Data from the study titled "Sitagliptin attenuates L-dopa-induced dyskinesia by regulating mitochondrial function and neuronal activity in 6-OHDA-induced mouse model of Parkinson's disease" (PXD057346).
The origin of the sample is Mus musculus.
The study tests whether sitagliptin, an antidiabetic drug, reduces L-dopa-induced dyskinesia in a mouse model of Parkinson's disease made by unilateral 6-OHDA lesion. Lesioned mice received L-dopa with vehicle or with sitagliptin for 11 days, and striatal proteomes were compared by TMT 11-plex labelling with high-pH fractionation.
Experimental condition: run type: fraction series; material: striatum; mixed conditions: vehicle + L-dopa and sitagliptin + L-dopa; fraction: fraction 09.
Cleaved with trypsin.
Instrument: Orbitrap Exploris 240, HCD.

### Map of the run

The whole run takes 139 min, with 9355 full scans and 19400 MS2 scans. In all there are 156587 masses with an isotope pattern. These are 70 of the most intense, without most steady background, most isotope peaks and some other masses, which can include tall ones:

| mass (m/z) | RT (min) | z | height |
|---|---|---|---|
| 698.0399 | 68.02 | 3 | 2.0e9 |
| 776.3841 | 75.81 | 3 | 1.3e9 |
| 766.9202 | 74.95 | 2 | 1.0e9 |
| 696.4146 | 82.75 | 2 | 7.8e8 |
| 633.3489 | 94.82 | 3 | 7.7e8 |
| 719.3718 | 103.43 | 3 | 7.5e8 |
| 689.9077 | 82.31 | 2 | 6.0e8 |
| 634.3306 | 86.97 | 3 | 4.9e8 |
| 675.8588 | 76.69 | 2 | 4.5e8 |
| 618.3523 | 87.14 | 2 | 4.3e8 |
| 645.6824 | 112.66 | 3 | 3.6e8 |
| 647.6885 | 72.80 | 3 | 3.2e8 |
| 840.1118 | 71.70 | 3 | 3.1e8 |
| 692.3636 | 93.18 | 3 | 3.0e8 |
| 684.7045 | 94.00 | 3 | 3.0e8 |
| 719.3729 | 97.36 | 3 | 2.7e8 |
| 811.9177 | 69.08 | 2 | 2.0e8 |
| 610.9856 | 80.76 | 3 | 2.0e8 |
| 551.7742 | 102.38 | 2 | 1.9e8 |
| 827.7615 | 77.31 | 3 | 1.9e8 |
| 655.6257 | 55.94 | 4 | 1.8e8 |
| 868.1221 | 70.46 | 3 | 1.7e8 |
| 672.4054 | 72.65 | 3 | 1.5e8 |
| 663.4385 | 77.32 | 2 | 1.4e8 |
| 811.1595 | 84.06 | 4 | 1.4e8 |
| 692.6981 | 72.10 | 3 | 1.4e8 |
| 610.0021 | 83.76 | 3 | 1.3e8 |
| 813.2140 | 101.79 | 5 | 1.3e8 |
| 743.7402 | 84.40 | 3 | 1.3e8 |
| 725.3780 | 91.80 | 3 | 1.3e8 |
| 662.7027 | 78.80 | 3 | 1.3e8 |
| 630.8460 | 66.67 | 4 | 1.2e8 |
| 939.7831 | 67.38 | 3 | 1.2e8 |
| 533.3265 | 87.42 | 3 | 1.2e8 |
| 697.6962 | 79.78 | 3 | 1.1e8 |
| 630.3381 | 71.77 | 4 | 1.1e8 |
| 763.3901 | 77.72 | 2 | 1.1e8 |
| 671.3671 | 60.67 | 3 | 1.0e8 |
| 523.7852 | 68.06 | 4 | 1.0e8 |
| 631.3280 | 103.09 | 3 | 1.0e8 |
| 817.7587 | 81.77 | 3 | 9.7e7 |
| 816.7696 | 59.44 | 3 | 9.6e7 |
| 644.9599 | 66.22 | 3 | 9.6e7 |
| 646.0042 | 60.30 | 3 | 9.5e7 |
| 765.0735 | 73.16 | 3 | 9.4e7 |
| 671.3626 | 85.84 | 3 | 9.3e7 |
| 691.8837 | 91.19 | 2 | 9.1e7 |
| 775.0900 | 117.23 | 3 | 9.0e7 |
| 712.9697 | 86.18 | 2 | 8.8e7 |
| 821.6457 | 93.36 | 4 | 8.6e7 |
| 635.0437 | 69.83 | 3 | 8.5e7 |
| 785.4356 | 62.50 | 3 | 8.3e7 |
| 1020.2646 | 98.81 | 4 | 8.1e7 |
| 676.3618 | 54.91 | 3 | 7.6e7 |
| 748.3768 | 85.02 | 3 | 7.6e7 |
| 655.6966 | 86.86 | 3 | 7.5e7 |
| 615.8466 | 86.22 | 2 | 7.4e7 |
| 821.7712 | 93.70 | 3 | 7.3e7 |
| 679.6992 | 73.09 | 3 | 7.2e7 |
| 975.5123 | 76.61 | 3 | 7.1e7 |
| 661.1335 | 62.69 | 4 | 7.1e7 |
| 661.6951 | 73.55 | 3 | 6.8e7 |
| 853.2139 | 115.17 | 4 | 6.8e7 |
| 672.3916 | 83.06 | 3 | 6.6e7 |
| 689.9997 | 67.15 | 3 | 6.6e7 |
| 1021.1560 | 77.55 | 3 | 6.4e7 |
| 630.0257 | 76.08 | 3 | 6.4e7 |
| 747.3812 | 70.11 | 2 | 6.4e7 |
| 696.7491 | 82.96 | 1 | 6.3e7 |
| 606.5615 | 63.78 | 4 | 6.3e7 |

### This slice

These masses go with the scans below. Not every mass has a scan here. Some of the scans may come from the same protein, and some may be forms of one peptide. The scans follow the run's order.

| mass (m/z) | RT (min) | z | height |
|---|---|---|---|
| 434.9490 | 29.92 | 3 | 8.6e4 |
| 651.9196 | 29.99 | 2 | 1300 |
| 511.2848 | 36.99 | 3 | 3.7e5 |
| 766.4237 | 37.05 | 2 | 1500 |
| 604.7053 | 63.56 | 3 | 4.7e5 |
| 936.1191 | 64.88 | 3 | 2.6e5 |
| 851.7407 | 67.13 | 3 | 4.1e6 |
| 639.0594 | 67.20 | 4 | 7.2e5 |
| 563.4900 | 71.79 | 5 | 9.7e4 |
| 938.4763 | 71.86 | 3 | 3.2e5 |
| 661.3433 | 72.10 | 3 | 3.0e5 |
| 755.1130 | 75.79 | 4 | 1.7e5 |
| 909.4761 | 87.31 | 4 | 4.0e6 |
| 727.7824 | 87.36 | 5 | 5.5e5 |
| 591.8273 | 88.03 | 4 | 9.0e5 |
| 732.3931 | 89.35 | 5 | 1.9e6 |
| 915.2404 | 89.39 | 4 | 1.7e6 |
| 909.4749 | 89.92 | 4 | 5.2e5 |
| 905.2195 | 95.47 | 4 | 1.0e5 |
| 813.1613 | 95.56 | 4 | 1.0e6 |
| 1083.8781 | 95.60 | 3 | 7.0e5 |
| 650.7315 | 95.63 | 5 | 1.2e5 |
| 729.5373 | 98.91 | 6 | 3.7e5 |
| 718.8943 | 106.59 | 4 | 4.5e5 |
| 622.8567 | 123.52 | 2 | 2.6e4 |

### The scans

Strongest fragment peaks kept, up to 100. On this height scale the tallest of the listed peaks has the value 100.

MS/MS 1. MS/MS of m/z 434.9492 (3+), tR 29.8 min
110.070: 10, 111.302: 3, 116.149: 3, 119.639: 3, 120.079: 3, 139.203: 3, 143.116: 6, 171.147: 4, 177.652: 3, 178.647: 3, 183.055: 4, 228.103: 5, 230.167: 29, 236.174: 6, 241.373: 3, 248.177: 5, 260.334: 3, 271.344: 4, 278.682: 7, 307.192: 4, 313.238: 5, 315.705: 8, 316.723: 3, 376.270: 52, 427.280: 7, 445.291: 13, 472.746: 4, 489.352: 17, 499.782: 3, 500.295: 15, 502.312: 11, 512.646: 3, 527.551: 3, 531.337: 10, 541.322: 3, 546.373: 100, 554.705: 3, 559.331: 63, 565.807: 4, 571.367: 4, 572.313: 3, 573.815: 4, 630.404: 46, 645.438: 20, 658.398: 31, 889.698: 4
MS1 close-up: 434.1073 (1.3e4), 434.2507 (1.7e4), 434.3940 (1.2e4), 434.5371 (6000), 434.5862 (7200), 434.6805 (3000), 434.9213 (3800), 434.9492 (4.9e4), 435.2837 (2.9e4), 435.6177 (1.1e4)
Possible peptides:
#1 SK[+229.1629]GGVVGIK[+229.1629]: confident, 99%
Peak annotations: cleaved tag (230.167), y1 (376.270), b2-H2O (427.280), b2 (445.291), y2 (489.352), b3 (502.312), a4 (531.337), b4-H2O (541.322), y3 (546.373), b4 (559.331), int K[+229.1629]GGV (571.367), a5 (630.404), y4 (645.438), b5 (658.398)

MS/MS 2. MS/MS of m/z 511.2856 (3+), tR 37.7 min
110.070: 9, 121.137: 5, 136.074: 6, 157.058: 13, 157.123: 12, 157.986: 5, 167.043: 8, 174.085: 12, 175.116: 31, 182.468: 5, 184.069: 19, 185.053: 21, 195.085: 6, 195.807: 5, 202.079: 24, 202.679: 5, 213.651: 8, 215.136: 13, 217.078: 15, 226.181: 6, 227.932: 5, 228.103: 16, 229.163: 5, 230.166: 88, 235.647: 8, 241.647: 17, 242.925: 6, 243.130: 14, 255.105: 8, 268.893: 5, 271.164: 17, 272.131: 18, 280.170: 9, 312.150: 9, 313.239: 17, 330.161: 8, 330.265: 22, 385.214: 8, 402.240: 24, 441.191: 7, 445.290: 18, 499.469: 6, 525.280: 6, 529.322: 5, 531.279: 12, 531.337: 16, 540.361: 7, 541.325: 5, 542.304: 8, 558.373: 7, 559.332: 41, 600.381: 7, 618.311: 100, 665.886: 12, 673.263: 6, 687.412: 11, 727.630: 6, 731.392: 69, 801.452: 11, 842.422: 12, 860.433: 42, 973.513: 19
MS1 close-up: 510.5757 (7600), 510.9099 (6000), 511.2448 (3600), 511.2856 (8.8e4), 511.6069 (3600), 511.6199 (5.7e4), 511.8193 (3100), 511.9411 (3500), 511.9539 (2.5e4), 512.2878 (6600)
Possible peptides:
#1 NSK[+229.1629]IEISELNR: confident, 99%
Peak annotations: a2 (174.085), y1 (175.116), b2-H2O (184.069), b2-NH3 (185.053), b2 (202.079), int IE-CO (215.136), int SE (217.078), cleaved tag (230.166), int IE (243.130), b3-H2O++ (271.164), y2-NH3 (272.131), b3++ (280.170), int EIS-H2O (312.150), int EIS (330.161), y3-NH3 (385.214), y3 (402.240), int SK[+229.1629] (445.290), y4 (531.279), a3 (531.337), int SK[+229.1629]I-H2O (540.361), b3-H2O (541.325), b3-NH3 (542.304), int SK[+229.1629]I (558.373), b3 (559.332), int K[+229.1629]IE (600.381), y5 (618.311), y9++ (665.886), int SK[+229.1629]IE (687.412), y6 (731.392), b5 (801.452), y7-H2O (842.422), y7 (860.433), y8 (973.513)

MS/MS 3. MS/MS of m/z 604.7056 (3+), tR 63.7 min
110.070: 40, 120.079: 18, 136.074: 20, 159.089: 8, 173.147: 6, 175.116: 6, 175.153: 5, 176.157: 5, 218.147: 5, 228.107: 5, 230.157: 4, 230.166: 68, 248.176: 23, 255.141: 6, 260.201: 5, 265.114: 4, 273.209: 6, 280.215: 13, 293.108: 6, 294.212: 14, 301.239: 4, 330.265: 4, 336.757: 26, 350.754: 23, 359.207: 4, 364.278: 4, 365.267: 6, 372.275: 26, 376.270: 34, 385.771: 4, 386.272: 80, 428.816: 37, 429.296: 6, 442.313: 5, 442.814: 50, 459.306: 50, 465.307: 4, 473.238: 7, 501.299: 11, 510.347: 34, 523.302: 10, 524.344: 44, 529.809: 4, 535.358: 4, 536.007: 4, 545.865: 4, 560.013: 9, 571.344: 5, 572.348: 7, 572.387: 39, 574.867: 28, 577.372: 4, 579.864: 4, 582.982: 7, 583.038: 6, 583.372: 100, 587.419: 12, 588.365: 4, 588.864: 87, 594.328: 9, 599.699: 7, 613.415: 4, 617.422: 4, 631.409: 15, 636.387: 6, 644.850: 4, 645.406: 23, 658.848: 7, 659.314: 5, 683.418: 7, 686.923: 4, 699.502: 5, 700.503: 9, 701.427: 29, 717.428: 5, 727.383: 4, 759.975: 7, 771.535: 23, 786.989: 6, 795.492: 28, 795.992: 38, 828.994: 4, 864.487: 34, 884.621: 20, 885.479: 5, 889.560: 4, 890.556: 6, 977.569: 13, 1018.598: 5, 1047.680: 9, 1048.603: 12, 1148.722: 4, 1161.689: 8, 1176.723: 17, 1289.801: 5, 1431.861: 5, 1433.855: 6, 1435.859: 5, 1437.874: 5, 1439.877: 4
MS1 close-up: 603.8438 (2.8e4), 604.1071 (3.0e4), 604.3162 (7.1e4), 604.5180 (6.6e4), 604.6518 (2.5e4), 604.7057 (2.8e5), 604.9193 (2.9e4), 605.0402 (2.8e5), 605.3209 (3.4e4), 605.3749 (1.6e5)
Possible peptides:
#1 [+229.1629]-K[+229.1629]IALYELM[+15.9949]K[+229.1629]: confident, 99%
Peak annotations: imm(Y) (136.074), cleaved tag (230.166), b1++ (294.212), b2++ (350.754), y1 (376.270), b3++ (386.272), b4++ (442.814), y2-CH4SO (459.306), y2 (523.302), b5++ (524.344), y3-CH4SO (572.387), b6-H2O++ (579.864), prec-CH4SO+++ (583.372), b1 (587.419), b6++ (588.864), y3 (636.387), b7++ (645.406), b2 (700.503), y4-CH4SO (701.427), b3 (771.535), y5-CH4SO (864.487), b4 (884.621), y6-CH4SO (977.569), b5 (1047.680), y7-CH4SO (1048.603), a6 (1148.722), y8-CH4SO (1161.689), b6 (1176.723), b7 (1289.801)

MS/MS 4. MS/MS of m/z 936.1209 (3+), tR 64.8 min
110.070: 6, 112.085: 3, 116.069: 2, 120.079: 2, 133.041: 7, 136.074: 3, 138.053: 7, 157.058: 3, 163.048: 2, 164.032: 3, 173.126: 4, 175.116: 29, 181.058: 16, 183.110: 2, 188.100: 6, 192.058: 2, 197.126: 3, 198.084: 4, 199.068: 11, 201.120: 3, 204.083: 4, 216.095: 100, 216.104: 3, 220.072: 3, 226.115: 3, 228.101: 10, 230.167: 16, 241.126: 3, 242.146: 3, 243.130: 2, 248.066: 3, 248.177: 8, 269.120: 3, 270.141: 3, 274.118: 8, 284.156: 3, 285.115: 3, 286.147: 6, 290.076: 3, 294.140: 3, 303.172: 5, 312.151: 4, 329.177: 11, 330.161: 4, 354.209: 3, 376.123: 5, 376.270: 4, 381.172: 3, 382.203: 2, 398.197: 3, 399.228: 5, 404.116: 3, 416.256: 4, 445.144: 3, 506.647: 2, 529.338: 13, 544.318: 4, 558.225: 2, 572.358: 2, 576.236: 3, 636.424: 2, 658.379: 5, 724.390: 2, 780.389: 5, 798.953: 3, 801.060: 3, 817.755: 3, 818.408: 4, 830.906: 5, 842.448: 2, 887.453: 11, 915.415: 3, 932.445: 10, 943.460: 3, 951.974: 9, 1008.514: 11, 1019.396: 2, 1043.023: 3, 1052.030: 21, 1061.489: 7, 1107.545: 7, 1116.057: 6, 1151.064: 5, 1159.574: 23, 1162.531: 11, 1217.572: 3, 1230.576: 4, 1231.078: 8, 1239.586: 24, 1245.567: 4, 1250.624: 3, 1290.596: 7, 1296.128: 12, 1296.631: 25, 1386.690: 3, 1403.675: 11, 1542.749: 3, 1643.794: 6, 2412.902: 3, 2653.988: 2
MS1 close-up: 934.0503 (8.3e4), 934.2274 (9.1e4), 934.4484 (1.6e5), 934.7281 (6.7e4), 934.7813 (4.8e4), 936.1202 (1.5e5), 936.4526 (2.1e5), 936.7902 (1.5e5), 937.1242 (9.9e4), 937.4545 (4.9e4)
Possible peptides:
#1 SQLC[+57.0215]SQSLEITRLQTENC[+57.0215]ELLQR: confident, 99%
Peak annotations: imm(R-NH3) (112.085), imm(C(cam)) (133.041), int SL-CO (173.126), y1 (175.116), int SL-H2O (183.110), a2 (188.100), b2-H2O (198.084), b2-NH3 (199.068), int SL (201.120), b2 (216.095), int C[+57.0215]S-CO (220.072), int QL (242.146), int LE (243.130), int C[+57.0215]S (248.066), int LC[+57.0215] (274.118), y2-NH3 (286.147), int C[+57.0215]E (290.076), y2 (303.172), b3-NH3 (312.151), b3 (329.177), int SLE (330.161), int C[+57.0215]SQ (376.123), y3-NH3 (399.228), int ENC[+57.0215] (404.116), y3 (416.256), y4 (529.338), b5-H2O (558.225), b5 (576.236), y5 (658.379), y12++ (780.389), y6 (818.408), y13++ (830.906), y14++ (887.453), y7-NH3 (915.415), y7 (932.445), y15-NH3++ (943.460), y15++ (951.974), y16++ (1008.514), y17-H2O++ (1043.023), y17++ (1052.030), y8 (1061.489), y18-NH3++ (1107.545), y18++ (1116.057), y19-NH3++ (1151.064), y19++ (1159.574), y9 (1162.531), y20-H2O++ (1230.576), y20-NH3++ (1231.078), y20++ (1239.586), y10 (1290.596), y21++ (1296.128), y21++ M+1 (1296.631), b12 (1403.675), y12-NH3 (1542.749), y13-NH3 (1643.794)

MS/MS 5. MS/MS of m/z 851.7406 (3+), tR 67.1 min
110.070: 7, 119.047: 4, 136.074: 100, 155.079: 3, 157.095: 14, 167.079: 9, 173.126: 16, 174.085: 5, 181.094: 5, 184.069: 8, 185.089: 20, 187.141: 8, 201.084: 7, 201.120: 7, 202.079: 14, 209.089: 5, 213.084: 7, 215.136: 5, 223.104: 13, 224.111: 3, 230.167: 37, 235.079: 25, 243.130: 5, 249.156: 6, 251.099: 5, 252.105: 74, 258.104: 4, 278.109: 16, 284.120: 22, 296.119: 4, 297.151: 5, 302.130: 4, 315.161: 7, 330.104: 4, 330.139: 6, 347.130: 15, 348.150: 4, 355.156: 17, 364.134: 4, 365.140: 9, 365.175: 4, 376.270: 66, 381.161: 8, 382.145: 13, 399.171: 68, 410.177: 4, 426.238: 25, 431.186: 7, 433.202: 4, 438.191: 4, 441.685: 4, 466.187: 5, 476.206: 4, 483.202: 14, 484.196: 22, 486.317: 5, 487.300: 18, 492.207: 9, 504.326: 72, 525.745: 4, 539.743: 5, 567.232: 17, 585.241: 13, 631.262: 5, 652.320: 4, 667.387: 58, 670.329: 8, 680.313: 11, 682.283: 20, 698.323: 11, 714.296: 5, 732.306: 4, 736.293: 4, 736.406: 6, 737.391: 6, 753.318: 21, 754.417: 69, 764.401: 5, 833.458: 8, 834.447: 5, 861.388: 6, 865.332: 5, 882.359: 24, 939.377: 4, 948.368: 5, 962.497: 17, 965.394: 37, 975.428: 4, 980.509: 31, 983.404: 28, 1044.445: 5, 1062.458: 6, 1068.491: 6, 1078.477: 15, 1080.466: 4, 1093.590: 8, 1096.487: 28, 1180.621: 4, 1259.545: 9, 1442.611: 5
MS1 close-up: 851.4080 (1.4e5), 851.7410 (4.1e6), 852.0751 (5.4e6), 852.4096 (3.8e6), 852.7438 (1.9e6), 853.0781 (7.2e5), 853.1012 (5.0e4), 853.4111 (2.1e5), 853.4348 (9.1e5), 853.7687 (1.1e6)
Possible peptides:
#1 NHFPGEAETLYNSLEPSYQK[+229.1629]: confident, 99%
Peak annotations: imm(H) (110.070), imm(Y) (136.074), int PG (155.079), int PS-CO (157.095), int PS-H2O (167.079), int SL-CO (173.126), int NS-CO (174.085), int NS-H2O (184.069), int PS (185.089), int TL-CO (187.141), int EA (201.084), int SL (201.120), int NS (202.079), int TL (215.136), int SY-CO (223.104), a2 (224.111), cleaved tag (230.167), b2-NH3 (235.079), int LE (243.130), int SY (251.099), b2 (252.105), int GEA (258.104), int YN (278.109), int PGE (284.120), int NSL-H2O (297.151), int AET (302.130), int NSL (315.161), int PSY-H2O (330.139), int YNS-H2O (347.130), int PSY (348.150), int PGEA (355.156), int YNS (365.140), y1 (376.270), b3-H2O (381.161), b3-NH3 (382.145), b3 (399.171), y5++ (426.238), int FPGE (431.186), b8++ (441.685), int PSYQ (476.206), b9-H2O++ (483.202), int PGEAE (484.196), y2-H2O (486.317), y2-NH3 (487.300), b9++ (492.207), y2 (504.326), b10-H2O++ (539.743), int PGEAET (585.241), y3 (667.387), b6 (682.283), b7-NH3 (736.293), y4-H2O (736.406), y4-NH3 (737.391), b7 (753.318), y4 (754.417), y5-H2O (833.458), y5-NH3 (834.447), b8-NH3 (865.332), b8 (882.359), y6-H2O (962.497), b9-H2O (965.394), y6 (980.509), b9 (983.404), a10 (1068.491), b10-H2O (1078.477), b19-H2O++ (1080.466), y7 (1093.590), b10 (1096.487), y8 (1180.621), b11 (1259.545), b13-H2O (1442.611)

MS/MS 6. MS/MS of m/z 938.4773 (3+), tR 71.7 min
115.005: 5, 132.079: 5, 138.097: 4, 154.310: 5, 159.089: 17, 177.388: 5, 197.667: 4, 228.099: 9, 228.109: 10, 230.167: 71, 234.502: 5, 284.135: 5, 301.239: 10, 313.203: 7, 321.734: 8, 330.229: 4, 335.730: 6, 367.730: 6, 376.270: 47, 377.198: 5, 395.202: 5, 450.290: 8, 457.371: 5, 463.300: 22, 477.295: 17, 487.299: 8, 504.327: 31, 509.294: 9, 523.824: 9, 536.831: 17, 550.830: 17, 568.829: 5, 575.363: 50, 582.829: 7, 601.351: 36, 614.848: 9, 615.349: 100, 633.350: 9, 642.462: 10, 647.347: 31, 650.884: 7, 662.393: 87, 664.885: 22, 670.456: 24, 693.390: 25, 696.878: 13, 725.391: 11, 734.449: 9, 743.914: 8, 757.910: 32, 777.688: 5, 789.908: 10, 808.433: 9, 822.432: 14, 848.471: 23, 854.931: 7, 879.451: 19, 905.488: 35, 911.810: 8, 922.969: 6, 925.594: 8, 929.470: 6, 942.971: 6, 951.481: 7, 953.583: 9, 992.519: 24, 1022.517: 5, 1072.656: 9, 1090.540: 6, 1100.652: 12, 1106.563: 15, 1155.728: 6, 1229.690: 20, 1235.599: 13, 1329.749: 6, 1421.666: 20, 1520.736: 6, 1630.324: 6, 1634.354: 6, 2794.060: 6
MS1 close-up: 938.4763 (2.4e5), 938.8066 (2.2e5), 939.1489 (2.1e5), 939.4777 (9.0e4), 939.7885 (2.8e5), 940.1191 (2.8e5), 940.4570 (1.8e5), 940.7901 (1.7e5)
Possible peptides:
#1 [+229.1629]-M[+15.9949]K[+229.1629]PWFEVGEENSGWSAQK[+229.1629]: confident, 99%
Peak annotations: imm(W) (159.089), cleaved tag (230.167), b2++ (367.730), y1 (376.270), b1 (377.198), y2-NH3 (487.299), y2 (504.327), b4++ (509.294), y3 (575.363), b5++ (582.829), b6++ (647.347), y4 (662.393), b2-CH4SO (670.456), b7++ (696.878), b8++ (725.391), b2 (734.449), b9++ (789.908), y5 (848.471), y6 (905.488), b4-CH4SO (953.583), y7 (992.519), b5-CH4SO (1100.652), y8 (1106.563), b6-CH4SO (1229.690), y9 (1235.599), y11 (1421.666), y12 (1520.736)

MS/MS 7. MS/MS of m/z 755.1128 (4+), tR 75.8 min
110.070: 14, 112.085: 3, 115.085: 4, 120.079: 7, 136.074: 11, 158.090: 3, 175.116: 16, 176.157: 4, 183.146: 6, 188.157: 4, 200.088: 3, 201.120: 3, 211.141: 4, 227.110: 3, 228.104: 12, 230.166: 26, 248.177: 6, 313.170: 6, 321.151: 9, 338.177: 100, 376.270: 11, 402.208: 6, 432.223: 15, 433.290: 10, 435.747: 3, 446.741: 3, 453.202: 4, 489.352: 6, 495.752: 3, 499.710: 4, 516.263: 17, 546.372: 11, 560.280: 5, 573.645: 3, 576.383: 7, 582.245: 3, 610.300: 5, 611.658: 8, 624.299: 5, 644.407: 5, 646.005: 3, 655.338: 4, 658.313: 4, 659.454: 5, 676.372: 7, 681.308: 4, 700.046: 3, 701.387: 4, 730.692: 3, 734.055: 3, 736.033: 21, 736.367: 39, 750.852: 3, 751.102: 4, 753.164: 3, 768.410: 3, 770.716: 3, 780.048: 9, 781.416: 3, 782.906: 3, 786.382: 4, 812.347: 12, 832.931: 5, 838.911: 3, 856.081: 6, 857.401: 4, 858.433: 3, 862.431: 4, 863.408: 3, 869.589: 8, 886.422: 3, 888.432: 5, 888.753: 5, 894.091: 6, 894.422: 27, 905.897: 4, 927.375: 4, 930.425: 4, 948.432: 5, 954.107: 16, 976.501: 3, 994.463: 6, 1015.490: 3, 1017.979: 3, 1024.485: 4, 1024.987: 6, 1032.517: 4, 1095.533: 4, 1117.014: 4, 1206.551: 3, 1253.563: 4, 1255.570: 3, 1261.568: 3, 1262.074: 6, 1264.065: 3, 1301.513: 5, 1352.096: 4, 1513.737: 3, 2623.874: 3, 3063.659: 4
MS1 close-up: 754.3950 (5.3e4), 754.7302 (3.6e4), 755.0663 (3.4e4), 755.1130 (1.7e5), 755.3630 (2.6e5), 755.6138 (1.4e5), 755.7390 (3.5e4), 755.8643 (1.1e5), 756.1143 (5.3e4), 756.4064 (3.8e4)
Possible peptides:
#1 [+229.1629]-SDQSRLDSELK[+229.1629]NMQDMVEDYR: confident, 99%
Peak annotations: imm(R-NH3) (112.085), imm(Y) (136.074), y1-NH3 (158.090), y1 (175.116), cleaved tag (230.166), y2-NH3 (321.151), y2 (338.177), b5++ (402.208), b2 (432.223), y3 (453.202), b7++ (516.263), b3 (560.280), y4 (582.245), b9++ (624.299), y5 (681.308), b15+++ (736.033), b15+++ M+1 (736.367), prec-NH3++++ (750.852), prec-NH3++++ M+1 (751.102), b5-NH3 (786.382), y6 (812.347), b19+++ (894.091), y7 (927.375)

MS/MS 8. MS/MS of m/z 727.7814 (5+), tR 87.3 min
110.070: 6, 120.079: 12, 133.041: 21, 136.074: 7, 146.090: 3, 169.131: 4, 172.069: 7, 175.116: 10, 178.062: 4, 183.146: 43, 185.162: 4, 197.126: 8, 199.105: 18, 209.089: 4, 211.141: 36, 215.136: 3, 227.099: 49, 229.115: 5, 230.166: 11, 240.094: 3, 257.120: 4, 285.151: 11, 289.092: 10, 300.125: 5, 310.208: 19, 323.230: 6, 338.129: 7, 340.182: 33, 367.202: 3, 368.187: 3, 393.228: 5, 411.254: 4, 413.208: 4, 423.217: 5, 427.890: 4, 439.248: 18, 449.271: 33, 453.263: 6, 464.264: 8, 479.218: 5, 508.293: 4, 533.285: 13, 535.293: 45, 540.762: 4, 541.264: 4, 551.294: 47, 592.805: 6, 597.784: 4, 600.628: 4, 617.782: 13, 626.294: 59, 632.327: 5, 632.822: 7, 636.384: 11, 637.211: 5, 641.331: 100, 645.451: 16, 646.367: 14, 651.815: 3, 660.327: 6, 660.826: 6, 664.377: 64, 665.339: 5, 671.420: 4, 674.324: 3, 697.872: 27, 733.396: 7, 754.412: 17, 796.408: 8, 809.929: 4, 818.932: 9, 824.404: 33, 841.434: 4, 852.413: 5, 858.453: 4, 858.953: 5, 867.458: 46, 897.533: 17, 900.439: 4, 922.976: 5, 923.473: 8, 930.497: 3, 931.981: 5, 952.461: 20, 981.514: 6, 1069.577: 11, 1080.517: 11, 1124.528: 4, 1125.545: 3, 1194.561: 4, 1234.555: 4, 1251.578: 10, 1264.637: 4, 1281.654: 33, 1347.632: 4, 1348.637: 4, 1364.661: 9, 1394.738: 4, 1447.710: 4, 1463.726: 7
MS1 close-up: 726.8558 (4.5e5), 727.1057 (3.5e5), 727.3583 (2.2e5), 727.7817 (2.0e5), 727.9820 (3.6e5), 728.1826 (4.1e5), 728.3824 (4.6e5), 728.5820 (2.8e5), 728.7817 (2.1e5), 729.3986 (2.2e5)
Possible peptides:
#1 [+229.1629]-YASIC[+57.0215]QQNGIVPIVEPEILPDGDHDLK[+229.1629]R: confident, 99%
Peak annotations: imm(H) (110.070), imm(C(cam)) (133.041), imm(Y) (136.074), int VP-CO (169.131), int NG (172.069), y1 (175.116), int PI-CO (183.146), int VP (197.126), int EP-CO (199.105), int EP-H2O (209.089), int PI (211.141), int EP (227.099), int VE (229.115), cleaved tag (230.166), int QQ (257.120), int NGI (285.151), int C[+57.0215]Q (289.092), int QNG (300.125), int IVP (310.208), y3++ (323.230), int PEI (340.182), b1 (393.228), int QNGI (413.208), y9+++ (427.890), int PIVE (439.248), y5++ (449.271), int PEIL (453.263), b2 (464.264), b3-H2O (533.285), y7++ (535.293), b3 (551.294), y8++ (592.805), y9-H2O++ (632.327), y9-NH3++ (632.822), a4 (636.384), int PDGDHD (637.211), y9++ (641.331), y3 (645.451), b4-H2O (646.367), b4 (664.377), int PIVEPE (665.339), y10++ (697.872), y11++ (754.412), a5 (796.408), y12-H2O++ (809.929), y12++ (818.932), b5 (824.404), y13-H2O++ (858.453), y13-NH3++ (858.953), y13++ (867.458), y5 (897.533), y14-H2O++ (922.976), y14-NH3++ (923.473), y14++ (931.981), b6 (952.461), y15++ (981.514), y7 (1069.577), b7 (1080.517), b8 (1194.561), b9-NH3 (1234.555), b9 (1251.578), y9-NH3 (1264.637), y9 (1281.654), b10-NH3 (1347.632), b10-NH3 M+1 (1348.637), b10 (1364.661), y10 (1394.738), b11 (1463.726)

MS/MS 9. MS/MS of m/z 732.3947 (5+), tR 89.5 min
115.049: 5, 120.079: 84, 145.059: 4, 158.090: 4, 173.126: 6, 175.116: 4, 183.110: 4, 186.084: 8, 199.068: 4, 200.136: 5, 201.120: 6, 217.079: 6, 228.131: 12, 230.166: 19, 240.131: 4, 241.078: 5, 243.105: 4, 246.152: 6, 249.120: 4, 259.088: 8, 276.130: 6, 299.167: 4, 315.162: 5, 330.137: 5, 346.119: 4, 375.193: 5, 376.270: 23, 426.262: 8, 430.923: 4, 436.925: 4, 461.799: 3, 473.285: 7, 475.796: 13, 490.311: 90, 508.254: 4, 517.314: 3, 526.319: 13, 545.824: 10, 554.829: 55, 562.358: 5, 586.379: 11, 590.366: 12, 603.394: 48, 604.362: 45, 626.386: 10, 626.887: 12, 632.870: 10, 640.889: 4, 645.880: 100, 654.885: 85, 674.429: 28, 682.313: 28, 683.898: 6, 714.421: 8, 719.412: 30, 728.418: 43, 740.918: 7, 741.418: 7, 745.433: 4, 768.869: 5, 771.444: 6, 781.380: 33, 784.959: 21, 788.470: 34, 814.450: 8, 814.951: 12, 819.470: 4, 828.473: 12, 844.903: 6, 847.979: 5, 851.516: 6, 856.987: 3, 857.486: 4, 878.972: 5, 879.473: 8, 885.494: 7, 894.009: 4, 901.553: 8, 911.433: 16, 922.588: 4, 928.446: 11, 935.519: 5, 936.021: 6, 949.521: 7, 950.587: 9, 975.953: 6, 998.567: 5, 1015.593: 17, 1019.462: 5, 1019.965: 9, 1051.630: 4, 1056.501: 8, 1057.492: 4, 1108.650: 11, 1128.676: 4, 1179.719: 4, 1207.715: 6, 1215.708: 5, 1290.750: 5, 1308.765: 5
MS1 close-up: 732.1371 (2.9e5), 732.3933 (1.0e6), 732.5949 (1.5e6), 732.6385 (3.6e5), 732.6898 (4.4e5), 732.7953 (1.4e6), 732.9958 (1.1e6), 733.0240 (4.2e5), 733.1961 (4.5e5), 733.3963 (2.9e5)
Possible peptides:
#1 [+229.1629]-RTVPPAVTGVTFLSGGQSEEEASINLNAINK[+229.1629]: confident, 99%
Peak annotations: int GG (115.049), imm(F) (120.079), int SG (145.059), int GQ-CO (158.090), int TV-CO (173.126), int TV-H2O (183.110), int GQ (186.084), int SE-H2O (199.068), int IN-CO (200.136), int TV (201.120), int SE (217.079), int IN (228.131), cleaved tag (230.166), int EE-H2O (241.078), int GGQ (243.105), int TF (249.120), int EE (259.088), int LNA (299.167), int SIN (315.162), int SGGQ (330.137), int SEE (346.119), y1 (376.270), b6++ (426.262), y2-NH3 (473.285), b7++ (475.796), y2 (490.311), b8-H2O++ (517.314), b8++ (526.319), b9-H2O++ (545.824), b9++ (554.829), b3 (586.379), y3 (603.394), b10++ (604.362), b11-H2O++ (645.880), b11++ (654.885), y4 (674.429), b12-H2O++ (719.412), b12++ (728.418), y5-NH3 (771.444), b13++ (784.959), y5 (788.470), b14-H2O++ (819.470), b14++ (828.473), b15-H2O++ (847.979), b6 (851.516), b15++ (856.987), b15++ M+1 (857.486), b16++ (885.494), y6 (901.553), a7 (922.588), b17++ (949.521), b7 (950.587), y7-NH3 (998.567), y7 (1015.593), b8 (1051.630), b9 (1108.650), y8 (1128.676), a10 (1179.719), b10 (1207.715), y9 (1215.708), b11-H2O (1290.750), b11 (1308.765)

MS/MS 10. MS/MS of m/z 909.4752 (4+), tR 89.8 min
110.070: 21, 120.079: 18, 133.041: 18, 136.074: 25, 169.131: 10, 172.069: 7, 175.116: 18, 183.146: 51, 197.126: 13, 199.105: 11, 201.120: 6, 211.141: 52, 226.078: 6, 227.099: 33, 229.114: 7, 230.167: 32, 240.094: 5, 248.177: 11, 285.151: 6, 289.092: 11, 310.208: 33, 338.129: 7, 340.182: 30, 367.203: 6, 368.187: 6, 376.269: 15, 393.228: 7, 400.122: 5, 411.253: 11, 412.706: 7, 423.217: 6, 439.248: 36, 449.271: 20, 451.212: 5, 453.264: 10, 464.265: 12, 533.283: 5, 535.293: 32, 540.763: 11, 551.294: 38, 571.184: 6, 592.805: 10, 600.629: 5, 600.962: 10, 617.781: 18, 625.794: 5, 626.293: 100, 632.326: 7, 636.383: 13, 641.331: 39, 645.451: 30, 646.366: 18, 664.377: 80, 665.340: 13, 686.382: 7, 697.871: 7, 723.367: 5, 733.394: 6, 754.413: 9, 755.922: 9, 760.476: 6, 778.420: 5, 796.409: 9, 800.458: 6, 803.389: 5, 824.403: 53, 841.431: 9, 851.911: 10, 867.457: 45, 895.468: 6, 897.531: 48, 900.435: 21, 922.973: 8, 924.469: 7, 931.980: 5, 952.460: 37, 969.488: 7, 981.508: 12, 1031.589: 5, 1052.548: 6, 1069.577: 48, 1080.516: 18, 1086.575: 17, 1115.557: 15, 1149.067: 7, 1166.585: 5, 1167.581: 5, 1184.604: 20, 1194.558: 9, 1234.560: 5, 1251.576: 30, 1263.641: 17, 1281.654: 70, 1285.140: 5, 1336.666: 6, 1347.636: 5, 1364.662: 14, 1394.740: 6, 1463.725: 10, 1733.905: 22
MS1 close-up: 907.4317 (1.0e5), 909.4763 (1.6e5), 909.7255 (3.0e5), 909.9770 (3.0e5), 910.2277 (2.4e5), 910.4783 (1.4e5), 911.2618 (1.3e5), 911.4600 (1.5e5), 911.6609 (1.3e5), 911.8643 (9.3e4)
The same neutral mass as scan 8, at another charge, but 2 min later. The peaks in common include that scan's y9, y9++, y10, y10++, y11++, y13++, y14++ and y15++.
Possible peptides:
#1 [+229.1629]-YASIC[+57.0215]QQNGIVPIVEPEILPDGDHDLK[+229.1629]R: confident, 99%
Peak annotations: imm(H) (110.070), imm(C(cam)) (133.041), imm(Y) (136.074), int VP-CO (169.131), int NG (172.069), y1 (175.116), int PI-CO (183.146), int VP (197.126), int EP-CO (199.105), int SI (201.120), int PI (211.141), int EP (227.099), int VE (229.114), cleaved tag (230.167), int NGI (285.151), int C[+57.0215]Q (289.092), int IVP (310.208), int PEI (340.182), b1 (393.228), int PIVE (439.248), y5++ (449.271), int PEIL (453.264), b2 (464.265), b3-H2O (533.283), y7++ (535.293), b3 (551.294), y8++ (592.805), y9-H2O++ (632.326), a4 (636.383), y9++ (641.331), y3 (645.451), b4-H2O (646.366), b4 (664.377), int PIVEPE (665.340), y10++ (697.871), y11++ (754.413), y4 (760.476), a5 (796.409), b5 (824.403), y13++ (867.457), y5 (897.531), y14-H2O++ (922.973), a6 (924.469), y14++ (931.980), b6 (952.460), y15++ (981.508), y7-NH3 (1052.548), y7 (1069.577), b7 (1080.516), y17++ (1086.575), y8-H2O (1166.585), y8-NH3 (1167.581), y8 (1184.604), b8 (1194.558), b9-NH3 (1234.560), b9 (1251.576), y9-H2O (1263.641), y9 (1281.654), a10 (1336.666), b10-NH3 (1347.636), b10 (1364.662), y10 (1394.740), b11 (1463.725), y13 (1733.905)

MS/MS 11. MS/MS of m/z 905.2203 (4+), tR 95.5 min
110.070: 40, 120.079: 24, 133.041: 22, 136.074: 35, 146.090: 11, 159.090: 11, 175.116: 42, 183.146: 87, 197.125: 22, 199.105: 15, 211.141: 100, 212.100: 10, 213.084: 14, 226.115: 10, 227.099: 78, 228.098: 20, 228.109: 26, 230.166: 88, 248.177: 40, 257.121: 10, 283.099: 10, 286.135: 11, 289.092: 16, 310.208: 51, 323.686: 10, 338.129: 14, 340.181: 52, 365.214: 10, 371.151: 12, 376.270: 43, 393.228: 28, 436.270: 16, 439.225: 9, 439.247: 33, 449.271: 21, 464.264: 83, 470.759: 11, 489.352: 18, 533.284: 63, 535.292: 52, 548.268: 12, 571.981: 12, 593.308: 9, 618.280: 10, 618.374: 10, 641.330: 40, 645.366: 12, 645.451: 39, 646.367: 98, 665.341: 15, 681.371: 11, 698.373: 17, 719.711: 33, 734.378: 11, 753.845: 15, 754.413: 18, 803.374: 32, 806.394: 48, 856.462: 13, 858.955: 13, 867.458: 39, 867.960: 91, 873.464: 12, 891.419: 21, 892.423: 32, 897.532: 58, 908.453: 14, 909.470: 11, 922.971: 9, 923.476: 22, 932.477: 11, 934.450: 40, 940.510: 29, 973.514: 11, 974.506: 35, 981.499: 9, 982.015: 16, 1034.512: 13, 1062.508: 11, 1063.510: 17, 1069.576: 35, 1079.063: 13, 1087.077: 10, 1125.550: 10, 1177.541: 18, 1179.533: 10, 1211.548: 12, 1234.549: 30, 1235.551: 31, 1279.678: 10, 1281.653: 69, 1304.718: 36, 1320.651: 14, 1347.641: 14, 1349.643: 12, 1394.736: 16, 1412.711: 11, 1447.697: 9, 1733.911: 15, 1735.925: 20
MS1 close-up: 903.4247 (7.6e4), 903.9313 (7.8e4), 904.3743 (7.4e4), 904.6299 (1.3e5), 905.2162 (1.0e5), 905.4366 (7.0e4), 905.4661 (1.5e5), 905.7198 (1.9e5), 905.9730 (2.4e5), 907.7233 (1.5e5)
Possible peptides:
#1 [+229.1629]-YASIC[+57.0215]QQN[-17.0265]GIVPIVEPEILPDGDHDLK[+229.1629]R: unlikely, 35%
#2 [+229.1629]-YASIC[+57.0215]QQ[-17.0265]NGIVPIVEPEILPDGDHDLK[+229.1629]R: unlikely, 20%
#3 [+229.1629]-YASIC[+57.0215]Q[-17.0265]QNGIVPIVEPEILPDGDHDLK[+229.1629]R: unlikely, 20%
The doubt is over which residue is modified.
Peak annotations for the first candidate: imm(H) (110.070), imm(C(cam)) (133.041), imm(Y) (136.074), y1 (175.116), cleaved tag (230.166), int QN[-17.0265]G (283.099), int IVP (310.208), int PEI (340.181), b1 (393.228), a2 (436.270), int PIVE (439.247), y5++ (449.271), b2 (464.264), b3-H2O (533.284), y7++ (535.292), y9++ (641.330), y3 (645.451), b4-H2O (646.367), int PIVEPE (665.341), y11++ (754.413), b5-H2O (806.394), y13++ (867.458), y5 (897.532), y14-H2O++ (922.971), b6-H2O (934.450), b7-H2O (1062.508), y7 (1069.576), b8 (1177.541), b9 (1234.549), b9 M+1 (1235.551), y9 (1281.653), b10 (1347.641), y10 (1394.736), y13 (1733.911)

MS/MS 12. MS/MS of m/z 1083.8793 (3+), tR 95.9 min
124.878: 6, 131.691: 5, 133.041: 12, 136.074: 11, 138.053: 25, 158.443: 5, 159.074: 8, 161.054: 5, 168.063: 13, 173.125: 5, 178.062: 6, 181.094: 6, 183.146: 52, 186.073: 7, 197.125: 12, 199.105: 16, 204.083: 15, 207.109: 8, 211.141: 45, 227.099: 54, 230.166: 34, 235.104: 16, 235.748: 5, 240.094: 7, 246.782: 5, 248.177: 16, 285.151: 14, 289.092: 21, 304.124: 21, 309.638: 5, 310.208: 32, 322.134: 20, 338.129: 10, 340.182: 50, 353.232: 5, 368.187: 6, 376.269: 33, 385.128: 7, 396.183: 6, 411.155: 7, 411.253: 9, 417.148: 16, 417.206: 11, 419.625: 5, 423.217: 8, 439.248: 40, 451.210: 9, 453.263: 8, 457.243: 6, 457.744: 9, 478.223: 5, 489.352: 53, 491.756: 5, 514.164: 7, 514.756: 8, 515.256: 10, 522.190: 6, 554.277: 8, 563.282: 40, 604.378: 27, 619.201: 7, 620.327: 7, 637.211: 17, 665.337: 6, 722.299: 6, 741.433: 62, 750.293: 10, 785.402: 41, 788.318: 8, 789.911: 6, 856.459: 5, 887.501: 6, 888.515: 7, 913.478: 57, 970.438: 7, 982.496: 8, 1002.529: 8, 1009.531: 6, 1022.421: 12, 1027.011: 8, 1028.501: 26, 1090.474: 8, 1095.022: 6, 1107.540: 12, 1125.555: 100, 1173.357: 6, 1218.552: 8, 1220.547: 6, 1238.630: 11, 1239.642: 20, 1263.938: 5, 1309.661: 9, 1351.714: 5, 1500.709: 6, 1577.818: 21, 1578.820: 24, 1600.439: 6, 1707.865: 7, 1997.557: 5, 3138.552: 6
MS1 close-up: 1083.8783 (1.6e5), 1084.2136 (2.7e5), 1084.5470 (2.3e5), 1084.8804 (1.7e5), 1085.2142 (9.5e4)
Possible peptides:
#1 YASIC[+57.0215]QQNGIVPIVEPEILPDGDHDLK[+229.1629]: probable, 90%
Peak annotations: imm(C(cam)) (133.041), imm(Y) (136.074), a2 (207.109), cleaved tag (230.166), b2 (235.104), int NGI (285.151), b3-H2O (304.124), int IVP (310.208), b3 (322.134), int PEI (340.182), y1 (376.269), int PDGD (385.128), int C[+57.0215]QQ (417.148), b4-H2O (417.206), int PIVE (439.248), int PEIL (453.263), y6++ (457.243), y2 (489.352), y7++ (514.756), y7++ M+1 (515.256), int PDGDH (522.190), y8-H2O++ (554.277), y8++ (563.282), y3 (604.378), int PDGDHD (637.211), int PIVEPE (665.337), y4 (741.433), y5 (856.459), y6 (913.478), b9 (1022.421), y7 (1028.501), y8-H2O (1107.540), y8 (1125.555), y9 (1238.630), y10 (1351.714), y12 (1577.818), y12 M+1 (1578.820)

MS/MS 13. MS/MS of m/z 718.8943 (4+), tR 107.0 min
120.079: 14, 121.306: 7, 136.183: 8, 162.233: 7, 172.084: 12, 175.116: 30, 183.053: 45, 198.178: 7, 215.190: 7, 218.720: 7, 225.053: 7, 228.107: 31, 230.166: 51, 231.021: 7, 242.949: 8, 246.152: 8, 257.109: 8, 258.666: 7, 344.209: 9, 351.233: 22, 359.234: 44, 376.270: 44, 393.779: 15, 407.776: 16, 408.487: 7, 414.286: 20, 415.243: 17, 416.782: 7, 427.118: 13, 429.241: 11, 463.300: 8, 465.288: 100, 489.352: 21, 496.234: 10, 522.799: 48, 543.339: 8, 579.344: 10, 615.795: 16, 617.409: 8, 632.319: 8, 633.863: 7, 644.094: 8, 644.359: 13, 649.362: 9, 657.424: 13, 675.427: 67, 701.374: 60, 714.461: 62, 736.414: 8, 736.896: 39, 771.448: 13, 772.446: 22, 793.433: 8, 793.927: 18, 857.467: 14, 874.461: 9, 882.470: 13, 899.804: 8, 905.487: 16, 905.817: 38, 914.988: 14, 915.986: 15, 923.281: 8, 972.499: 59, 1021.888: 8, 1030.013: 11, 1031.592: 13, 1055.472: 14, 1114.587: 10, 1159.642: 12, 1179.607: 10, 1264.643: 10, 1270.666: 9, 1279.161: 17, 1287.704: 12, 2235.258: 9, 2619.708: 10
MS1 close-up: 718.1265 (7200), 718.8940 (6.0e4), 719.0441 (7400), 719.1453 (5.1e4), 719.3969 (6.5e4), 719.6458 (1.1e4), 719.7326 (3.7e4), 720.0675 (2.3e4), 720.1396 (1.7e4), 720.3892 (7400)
Possible peptides:
#1 [+229.1629]-NK[+229.1629]LN[+0.9840]DLEDALQQAK[+229.1629]EDLAR: confident, 99%
Peak annotations: y1 (175.116), cleaved tag (230.166), y2 (246.152), b1 (344.209), b2++ (351.233), y3 (359.234), b3++ (407.776), b4++ (465.288), b5++ (522.799), b6++ (579.344), y9++ (644.359), b8++ (701.374), y11++ (736.414), b9++ (736.896), b10++ (793.433), y12++ (793.927), b11++ (857.467), y14++ (914.988), y15++ (972.499), y16++ (1030.013), y7 (1031.592), y8 (1159.642), y9-NH3 (1270.666), y9 (1287.704)

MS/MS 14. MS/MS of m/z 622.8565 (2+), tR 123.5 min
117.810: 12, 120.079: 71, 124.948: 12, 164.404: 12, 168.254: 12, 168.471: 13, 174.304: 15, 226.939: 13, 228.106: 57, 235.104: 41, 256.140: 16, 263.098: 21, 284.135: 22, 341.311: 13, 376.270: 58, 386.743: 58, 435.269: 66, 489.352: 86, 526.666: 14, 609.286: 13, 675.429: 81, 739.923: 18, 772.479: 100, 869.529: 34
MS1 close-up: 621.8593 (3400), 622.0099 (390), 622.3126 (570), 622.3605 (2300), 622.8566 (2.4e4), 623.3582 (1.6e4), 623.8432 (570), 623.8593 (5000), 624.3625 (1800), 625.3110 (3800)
Possible peptides: unassigned

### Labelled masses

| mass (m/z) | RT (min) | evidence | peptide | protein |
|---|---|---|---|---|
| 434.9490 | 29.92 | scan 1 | SK[+229.1629]GGVVGIK[+229.1629] | Aldoa |
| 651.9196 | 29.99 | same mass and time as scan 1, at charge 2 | SK[+229.1629]GGVVGIK[+229.1629] | Aldoa |
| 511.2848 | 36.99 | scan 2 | NSK[+229.1629]IEISELNR | KRT1 of Homo sapiens (or a close relative), a contaminant |
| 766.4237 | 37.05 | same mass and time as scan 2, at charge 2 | NSK[+229.1629]IEISELNR | KRT1 of Homo sapiens (or a close relative), a contaminant |
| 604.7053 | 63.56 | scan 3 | [+229.1629]-K[+229.1629]IALYELM[+15.9949]K[+229.1629] | Clasp2 |
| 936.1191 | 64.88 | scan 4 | SQLC[+57.0215]SQSLEITRLQTENC[+57.0215]ELLQR | Uso1 |
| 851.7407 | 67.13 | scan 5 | NHFPGEAETLYNSLEPSYQK[+229.1629] | Clasp2 |
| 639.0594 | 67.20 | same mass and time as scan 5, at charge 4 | NHFPGEAETLYNSLEPSYQK[+229.1629] | Clasp2 |
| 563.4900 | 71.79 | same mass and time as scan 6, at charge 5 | [+229.1629]-M[+15.9949]K[+229.1629]PWFEVGEENSGWSAQK[+229.1629] | Uso1 |
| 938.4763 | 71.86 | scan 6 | [+229.1629]-M[+15.9949]K[+229.1629]PWFEVGEENSGWSAQK[+229.1629] | Uso1 |
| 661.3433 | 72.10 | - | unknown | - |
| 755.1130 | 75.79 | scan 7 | [+229.1629]-SDQSRLDSELK[+229.1629]NMQDMVEDYR | KRT1 of Homo sapiens (or a close relative), a contaminant |
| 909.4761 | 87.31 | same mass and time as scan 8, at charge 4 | [+229.1629]-YASIC[+57.0215]QQNGIVPIVEPEILPDGDHDLK[+229.1629]R | Aldoa (or a close relative) |
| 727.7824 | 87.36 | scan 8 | [+229.1629]-YASIC[+57.0215]QQNGIVPIVEPEILPDGDHDLK[+229.1629]R | Aldoa (or a close relative) |
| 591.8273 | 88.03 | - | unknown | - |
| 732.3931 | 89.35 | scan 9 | [+229.1629]-RTVPPAVTGVTFLSGGQSEEEASINLNAINK[+229.1629] | Aldoa |
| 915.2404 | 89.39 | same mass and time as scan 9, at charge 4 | [+229.1629]-RTVPPAVTGVTFLSGGQSEEEASINLNAINK[+229.1629] | Aldoa |
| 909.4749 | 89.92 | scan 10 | [+229.1629]-YASIC[+57.0215]QQNGIVPIVEPEILPDGDHDLK[+229.1629]R | Aldoa (or a close relative) |
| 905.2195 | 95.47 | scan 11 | [+229.1629]-YASIC[+57.0215]QQN[-17.0265]GIVPIVEPEILPDGDHDLK[+229.1629]R (only a guess) | Aldoa (or a close relative), if the peptide is right |
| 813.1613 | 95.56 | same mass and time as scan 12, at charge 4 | YASIC[+57.0215]QQNGIVPIVEPEILPDGDHDLK[+229.1629] | Aldoa (or a close relative) |
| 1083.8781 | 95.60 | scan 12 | YASIC[+57.0215]QQNGIVPIVEPEILPDGDHDLK[+229.1629] | Aldoa (or a close relative) |
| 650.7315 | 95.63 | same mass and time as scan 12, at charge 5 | YASIC[+57.0215]QQNGIVPIVEPEILPDGDHDLK[+229.1629] | Aldoa (or a close relative) |
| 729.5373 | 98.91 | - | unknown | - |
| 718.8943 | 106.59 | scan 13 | [+229.1629]-NK[+229.1629]LN[+0.9840]DLEDALQQAK[+229.1629]EDLAR | KRT1 of Homo sapiens (or a close relative), a contaminant |
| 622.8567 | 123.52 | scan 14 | unknown | - |

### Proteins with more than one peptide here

- Scans 1, 8, 9, 10 and 12: 4 peptides of Fructose-bisphosphate aldolase A (Aldoa, P05064). These scans cover residues 100-108, 174-201 and 259-289 of its 364 residues. 2 of the peptides could also come from a close relative. Scan 11 may belong here too.
- Scans 2, 7 and 13: 3 peptides of Keratin, type II cytoskeletal 1 (KRT1, P04264, Homo sapiens), a common contaminant. These scans cover residues 247-267, 393-403 and 442-460 of its 644 residues.
- Scans 3 and 5: 2 peptides of CLIP-associating protein 2 (Clasp2, Q8BRT1). These scans cover residues 289-308 and 1070-1078 of its 1286 residues.
- Scans 4 and 6: 2 peptides of General vesicular transport factor p115 (Uso1, Q9Z1Z0). These scans cover residues 259-276 and 799-821 of its 959 residues.